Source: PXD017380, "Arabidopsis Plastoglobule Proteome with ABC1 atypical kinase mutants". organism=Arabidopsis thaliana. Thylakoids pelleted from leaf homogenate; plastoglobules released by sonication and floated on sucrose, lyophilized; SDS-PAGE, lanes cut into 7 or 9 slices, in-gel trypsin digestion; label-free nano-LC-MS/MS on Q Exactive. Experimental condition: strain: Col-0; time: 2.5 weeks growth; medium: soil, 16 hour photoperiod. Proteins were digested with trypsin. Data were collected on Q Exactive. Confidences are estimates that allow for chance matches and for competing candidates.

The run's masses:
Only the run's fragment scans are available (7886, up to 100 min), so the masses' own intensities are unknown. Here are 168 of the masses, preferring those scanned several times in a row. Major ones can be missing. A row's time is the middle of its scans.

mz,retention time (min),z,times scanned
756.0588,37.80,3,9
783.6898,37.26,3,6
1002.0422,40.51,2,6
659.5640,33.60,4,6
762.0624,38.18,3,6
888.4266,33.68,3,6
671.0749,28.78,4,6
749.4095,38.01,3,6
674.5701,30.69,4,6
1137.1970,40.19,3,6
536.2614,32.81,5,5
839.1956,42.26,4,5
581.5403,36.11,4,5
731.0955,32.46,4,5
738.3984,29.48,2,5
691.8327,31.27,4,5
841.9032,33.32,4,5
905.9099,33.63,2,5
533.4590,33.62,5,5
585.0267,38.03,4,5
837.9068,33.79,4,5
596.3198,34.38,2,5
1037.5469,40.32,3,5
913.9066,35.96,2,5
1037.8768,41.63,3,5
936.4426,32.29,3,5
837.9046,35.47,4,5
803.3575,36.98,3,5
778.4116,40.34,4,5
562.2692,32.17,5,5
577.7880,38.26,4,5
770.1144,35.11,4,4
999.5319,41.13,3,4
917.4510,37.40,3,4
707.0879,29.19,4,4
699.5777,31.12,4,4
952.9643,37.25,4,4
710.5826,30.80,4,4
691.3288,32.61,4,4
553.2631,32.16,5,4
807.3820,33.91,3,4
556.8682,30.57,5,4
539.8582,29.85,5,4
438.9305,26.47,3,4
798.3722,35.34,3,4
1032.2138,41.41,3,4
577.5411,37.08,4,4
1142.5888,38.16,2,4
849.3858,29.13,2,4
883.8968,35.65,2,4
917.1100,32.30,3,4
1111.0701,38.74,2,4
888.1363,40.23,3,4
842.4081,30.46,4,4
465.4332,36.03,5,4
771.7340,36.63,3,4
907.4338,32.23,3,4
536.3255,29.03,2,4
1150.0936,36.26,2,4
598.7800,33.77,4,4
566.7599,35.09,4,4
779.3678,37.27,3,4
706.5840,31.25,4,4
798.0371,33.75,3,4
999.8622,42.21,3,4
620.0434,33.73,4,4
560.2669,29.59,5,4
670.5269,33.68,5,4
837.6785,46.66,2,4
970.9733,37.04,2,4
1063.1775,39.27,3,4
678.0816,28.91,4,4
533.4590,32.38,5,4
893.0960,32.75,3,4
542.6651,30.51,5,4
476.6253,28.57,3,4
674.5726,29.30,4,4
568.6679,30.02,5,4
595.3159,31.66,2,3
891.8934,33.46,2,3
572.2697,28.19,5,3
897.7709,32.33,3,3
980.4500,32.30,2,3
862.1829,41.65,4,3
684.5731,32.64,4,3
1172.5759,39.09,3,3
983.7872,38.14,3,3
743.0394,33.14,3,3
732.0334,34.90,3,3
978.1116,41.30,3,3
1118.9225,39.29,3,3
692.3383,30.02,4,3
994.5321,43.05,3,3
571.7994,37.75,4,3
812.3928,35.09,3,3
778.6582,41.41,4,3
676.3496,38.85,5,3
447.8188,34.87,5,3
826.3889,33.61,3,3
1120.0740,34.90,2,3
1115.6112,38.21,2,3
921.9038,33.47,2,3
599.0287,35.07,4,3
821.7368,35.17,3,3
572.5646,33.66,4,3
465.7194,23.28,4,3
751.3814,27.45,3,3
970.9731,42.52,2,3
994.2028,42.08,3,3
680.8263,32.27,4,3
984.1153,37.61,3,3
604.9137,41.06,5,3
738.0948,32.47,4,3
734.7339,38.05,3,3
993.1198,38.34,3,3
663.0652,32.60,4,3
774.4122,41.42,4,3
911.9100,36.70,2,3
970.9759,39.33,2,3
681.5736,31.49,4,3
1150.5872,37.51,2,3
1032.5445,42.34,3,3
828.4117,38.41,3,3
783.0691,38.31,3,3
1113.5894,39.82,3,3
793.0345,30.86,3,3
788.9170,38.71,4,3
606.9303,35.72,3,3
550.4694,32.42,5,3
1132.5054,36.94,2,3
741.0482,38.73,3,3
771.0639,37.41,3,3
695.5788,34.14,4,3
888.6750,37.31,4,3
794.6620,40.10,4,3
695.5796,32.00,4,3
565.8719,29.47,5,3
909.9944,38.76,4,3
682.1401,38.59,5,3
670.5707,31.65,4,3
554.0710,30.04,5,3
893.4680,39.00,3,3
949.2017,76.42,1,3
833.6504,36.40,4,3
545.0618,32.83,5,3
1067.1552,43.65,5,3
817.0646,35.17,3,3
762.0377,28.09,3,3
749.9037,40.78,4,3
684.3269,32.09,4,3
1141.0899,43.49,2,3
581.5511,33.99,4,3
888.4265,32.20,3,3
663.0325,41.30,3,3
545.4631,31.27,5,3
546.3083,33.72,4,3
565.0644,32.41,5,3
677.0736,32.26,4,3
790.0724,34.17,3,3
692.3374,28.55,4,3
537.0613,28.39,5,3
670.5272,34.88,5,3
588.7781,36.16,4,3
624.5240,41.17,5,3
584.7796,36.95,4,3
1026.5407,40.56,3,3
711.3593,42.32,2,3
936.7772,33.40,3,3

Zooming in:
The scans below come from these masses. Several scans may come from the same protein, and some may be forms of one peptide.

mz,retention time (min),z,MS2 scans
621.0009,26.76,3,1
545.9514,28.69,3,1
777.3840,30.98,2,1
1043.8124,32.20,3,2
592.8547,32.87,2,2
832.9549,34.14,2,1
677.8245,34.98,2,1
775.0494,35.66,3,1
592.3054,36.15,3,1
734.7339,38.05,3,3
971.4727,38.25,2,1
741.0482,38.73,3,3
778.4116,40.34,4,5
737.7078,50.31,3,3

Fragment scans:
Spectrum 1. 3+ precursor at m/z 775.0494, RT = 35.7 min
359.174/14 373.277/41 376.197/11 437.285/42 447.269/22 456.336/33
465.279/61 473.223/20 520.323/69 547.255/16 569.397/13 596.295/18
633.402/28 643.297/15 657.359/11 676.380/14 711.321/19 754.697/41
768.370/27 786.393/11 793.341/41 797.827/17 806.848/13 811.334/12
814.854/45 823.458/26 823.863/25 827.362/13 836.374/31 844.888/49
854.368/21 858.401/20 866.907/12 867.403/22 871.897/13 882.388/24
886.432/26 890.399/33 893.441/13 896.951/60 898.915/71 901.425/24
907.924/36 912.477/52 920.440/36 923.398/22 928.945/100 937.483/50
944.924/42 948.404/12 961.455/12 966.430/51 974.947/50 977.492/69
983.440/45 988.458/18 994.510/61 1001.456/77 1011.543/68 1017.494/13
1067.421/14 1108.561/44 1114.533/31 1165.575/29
Leading candidate: IITHPNFNGNTLDNDIM(ox)LIK with an aluminium ion in place of three protons (+23.958 Da); the site is not settled, probability 90%
Fragment annotation: int PNF (359.174), y3 (373.277), a4 (437.285), b4-H2O (447.269), b4 (465.279), y4 (520.323), b11-H2O++ (596.295), y5 (633.402), b6 (676.380), b7 (823.458), y7 (886.432), b8 (937.483), b9-NH3 (977.492), y8-H2O (983.440), b9 (994.510), y8 (1001.456), b10 (1108.561), y9 (1114.533)

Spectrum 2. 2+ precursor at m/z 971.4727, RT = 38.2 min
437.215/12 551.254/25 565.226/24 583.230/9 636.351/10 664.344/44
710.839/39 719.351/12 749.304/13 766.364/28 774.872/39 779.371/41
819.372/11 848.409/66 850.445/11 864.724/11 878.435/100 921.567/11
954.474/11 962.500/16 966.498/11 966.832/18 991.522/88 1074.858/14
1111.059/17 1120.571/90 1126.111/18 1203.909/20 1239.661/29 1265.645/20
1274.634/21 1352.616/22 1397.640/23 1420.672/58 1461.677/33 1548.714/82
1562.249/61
Leading candidate: unknown

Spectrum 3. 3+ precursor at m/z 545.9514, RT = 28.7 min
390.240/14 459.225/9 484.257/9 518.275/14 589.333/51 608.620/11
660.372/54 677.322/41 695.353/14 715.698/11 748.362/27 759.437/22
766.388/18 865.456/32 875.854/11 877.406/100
Leading candidate: KSQDFAAEVAAQTAAK, probability 90%
Fragment annotation: y4 (390.240), b4 (459.225), y6 (589.333), y7 (660.372), b6 (677.322), b7 (748.362), y8 (759.437), b8 (877.406)

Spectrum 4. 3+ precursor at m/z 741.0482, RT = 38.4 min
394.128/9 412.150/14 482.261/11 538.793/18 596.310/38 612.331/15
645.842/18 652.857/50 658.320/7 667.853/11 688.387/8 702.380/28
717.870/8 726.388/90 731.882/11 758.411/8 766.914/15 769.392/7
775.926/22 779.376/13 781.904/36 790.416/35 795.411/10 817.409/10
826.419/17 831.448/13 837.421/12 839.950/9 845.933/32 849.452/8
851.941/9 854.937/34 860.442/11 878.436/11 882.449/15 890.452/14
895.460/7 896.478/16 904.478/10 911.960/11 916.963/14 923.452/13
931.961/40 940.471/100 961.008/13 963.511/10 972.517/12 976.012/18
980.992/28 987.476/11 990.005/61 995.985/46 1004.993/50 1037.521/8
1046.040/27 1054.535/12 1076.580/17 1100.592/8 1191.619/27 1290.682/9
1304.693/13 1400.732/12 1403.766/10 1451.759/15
Leading candidate: unidentified

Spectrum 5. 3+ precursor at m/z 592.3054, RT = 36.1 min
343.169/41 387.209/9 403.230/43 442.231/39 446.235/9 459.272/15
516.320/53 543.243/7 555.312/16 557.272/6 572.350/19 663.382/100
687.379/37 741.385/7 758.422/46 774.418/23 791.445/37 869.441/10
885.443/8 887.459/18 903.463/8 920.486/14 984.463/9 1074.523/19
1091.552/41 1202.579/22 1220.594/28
Leading candidate: NIDVLEGNEQFINAAK, probability 99%
Fragment annotation: y4 (403.230), b4 (442.231), y5 (516.320), b5 (555.312), y6 (663.382), b7 (741.385), y7-NH3 (774.418), y7 (791.445), y8-NH3 (903.463), y8 (920.486), b9 (984.463), y10-NH3 (1074.523), y10 (1091.552), y11-H2O (1202.579), y11 (1220.594)

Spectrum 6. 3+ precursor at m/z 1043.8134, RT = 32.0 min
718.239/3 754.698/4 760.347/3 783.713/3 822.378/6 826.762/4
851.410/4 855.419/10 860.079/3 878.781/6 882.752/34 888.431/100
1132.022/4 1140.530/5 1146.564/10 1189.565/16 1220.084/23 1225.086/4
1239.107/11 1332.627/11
Leading candidate: no reliable match

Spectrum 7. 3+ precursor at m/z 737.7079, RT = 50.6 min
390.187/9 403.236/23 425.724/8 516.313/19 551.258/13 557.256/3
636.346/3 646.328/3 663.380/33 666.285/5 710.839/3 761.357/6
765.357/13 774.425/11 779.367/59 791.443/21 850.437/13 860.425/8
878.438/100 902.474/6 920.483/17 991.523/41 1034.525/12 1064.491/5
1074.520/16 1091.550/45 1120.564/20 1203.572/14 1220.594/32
Compared with scan 5, this peptide measures about 436.21 Da heavier. The peaks in common include scan 5's y4, y5, y6, y7, y8, y10 and y11. Shifted by that mass: scan 5's b4 to 878.438 (b8 here), b5 to 991.523 (b9 here).
Leading candidate: LGEHNIDVLEGNEQFINAAK, probability 99%
Fragment annotation: b7++ (390.187), y4 (403.236), y5 (516.313), b5 (551.258), y6 (663.380), b13++ (710.839), b7-H2O (761.357), b7 (779.367), y7 (791.443), a8 (850.437), b8-H2O (860.425), b8 (878.438), y8-H2O (902.474), y8 (920.483), b9 (991.523), y9 (1034.525), y10-NH3 (1074.520), y10 (1091.550), b10 (1120.564), y11-NH3 (1203.572), y11 (1220.594)

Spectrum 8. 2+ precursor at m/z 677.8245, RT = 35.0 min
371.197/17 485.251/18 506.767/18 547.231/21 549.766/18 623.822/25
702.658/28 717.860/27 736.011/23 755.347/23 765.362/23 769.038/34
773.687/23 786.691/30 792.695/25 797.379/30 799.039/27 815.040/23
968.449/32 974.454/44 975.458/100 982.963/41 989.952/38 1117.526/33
Leading candidate: no peptide assigned

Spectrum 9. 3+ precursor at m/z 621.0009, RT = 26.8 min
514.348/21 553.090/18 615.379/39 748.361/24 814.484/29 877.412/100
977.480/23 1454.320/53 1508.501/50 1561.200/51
Relative to scan 3, this peptide measures about 225.15 Da heavier. The peaks in common include that scan's b7 and b8. Moved by the same mass: scan 3's y4 to 615.379 (y6 here), y6 to 814.484 (y8 here).
Leading candidate: KSQDFAAEVAAQTAAKPK, probability 60%
Fragment annotation: y6 (615.379), b7 (748.361), y8 (814.484), b8 (877.412)

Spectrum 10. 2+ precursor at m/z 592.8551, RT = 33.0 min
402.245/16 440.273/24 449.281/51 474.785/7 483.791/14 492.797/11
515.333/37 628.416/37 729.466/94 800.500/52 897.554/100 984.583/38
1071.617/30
Leading candidate: LSSPAVQISLR(me), probability 80%
Fragment annotation: y8-H2O++ (440.273), y8++ (449.281), y9-H2O++ (483.791), y9++ (492.797), y6 (729.466), y7 (800.500), y8 (897.554), y9 (984.583), y10 (1071.617)

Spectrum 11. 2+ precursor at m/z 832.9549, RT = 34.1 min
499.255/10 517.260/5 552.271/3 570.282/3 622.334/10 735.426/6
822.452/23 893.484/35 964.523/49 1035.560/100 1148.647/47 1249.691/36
Leading candidate: ISSQTIAAASLGQVYR, probability 99%
Fragment annotation: b5-H2O (499.255), b5 (517.260), y5 (622.334), y6 (735.426), y7 (822.452), y8 (893.484), y9 (964.523), y10 (1035.560), y11 (1148.647), y12 (1249.691)

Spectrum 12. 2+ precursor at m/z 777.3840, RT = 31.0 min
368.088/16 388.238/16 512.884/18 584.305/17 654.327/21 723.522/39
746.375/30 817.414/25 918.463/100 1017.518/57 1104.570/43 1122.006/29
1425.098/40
Leading candidate: TSNFSVTAAATDVGGR, probability 90%
Fragment annotation: y8 (746.375), y9 (817.414), y10 (918.463), y11 (1017.518), y12 (1104.570)

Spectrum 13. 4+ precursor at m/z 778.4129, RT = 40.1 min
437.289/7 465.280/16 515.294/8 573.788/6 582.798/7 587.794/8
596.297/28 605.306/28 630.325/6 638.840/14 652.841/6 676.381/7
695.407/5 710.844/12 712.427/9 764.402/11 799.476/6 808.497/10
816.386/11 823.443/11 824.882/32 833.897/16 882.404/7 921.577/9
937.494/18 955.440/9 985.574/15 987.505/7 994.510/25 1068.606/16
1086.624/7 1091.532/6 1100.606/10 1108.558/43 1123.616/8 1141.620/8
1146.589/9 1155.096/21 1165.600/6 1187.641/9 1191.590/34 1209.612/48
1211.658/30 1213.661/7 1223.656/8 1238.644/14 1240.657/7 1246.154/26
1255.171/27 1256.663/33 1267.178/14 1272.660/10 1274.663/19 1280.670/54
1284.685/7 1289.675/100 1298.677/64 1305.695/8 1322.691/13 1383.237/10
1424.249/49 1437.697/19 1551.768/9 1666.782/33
Leading candidate: no reliable match

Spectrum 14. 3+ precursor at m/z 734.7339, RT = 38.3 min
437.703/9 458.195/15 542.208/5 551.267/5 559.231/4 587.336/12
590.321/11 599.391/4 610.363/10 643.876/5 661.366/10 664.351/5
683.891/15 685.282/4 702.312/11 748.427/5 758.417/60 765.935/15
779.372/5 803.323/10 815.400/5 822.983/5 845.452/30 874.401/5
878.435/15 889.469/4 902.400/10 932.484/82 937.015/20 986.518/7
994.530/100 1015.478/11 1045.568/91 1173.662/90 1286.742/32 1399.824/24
Leading candidate: TLDNDIMLIKLSSPATLNSR, probability 99%
Fragment annotation: b5-NH3 (542.208), b5 (559.231), y11++ (587.336), y5 (590.321), y12++ (643.876), y6 (661.366), y7 (758.417), y14++ (765.935), y8 (845.452), y9 (932.484), y17++ (937.015), y18++ (994.530), y10 (1045.568), y11 (1173.662), y12 (1286.742), y13 (1399.824)

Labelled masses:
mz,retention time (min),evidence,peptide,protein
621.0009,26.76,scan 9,KSQDFAAEVAAQTAAKPK (uncertain),"PETs, if the peptide is right"
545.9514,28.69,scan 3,KSQDFAAEVAAQTAAK,PETs
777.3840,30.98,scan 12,TSNFSVTAAATDVGGR,ABC1K1
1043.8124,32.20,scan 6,not assigned,-
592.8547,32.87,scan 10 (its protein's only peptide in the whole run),LSSPAVQISLR(me) (uncertain),"3-phosphoshikimate 1-carboxyvinyltransferase (A0A178WDZ9), if the peptide is right (rests on one peptide)"
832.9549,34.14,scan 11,ISSQTIAAASLGQVYR,ABC1K1
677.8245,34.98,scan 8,not assigned,-
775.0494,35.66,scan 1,"IITHPNFNGNTLDNDIM(ox)LIK, carrying an aluminium ion in place of three protons (+23.958 Da) at an undetermined site","Trypsin (P00761) of Sus scrofa, a contaminant"
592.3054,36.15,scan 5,NIDVLEGNEQFINAAK,"Trypsin (P00761) of Sus scrofa, a contaminant"
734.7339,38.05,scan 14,TLDNDIMLIKLSSPATLNSR,"Trypsin (P00761) of Sus scrofa, a contaminant"
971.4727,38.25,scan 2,not assigned,-
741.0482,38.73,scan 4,not assigned,-
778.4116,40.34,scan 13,not assigned,-
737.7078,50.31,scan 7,LGEHNIDVLEGNEQFINAAK,"Trypsin (P00761) of Sus scrofa, a contaminant"

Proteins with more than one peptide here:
- Scans 1, 5, 7 and 14: 4 peptides of Trypsin (P00761, Sus scrofa), a common contaminant. These scans cover residues 58-107 of its 231 residues.
- Scans 11 and 12: 2 peptides of Protein ACTIVITY OF BC1 COMPLEX KINASE 1, chloroplastic (ABC1K1, Q8RWG1). These scans cover residues 54-69 and 237-252 of its 682 residues.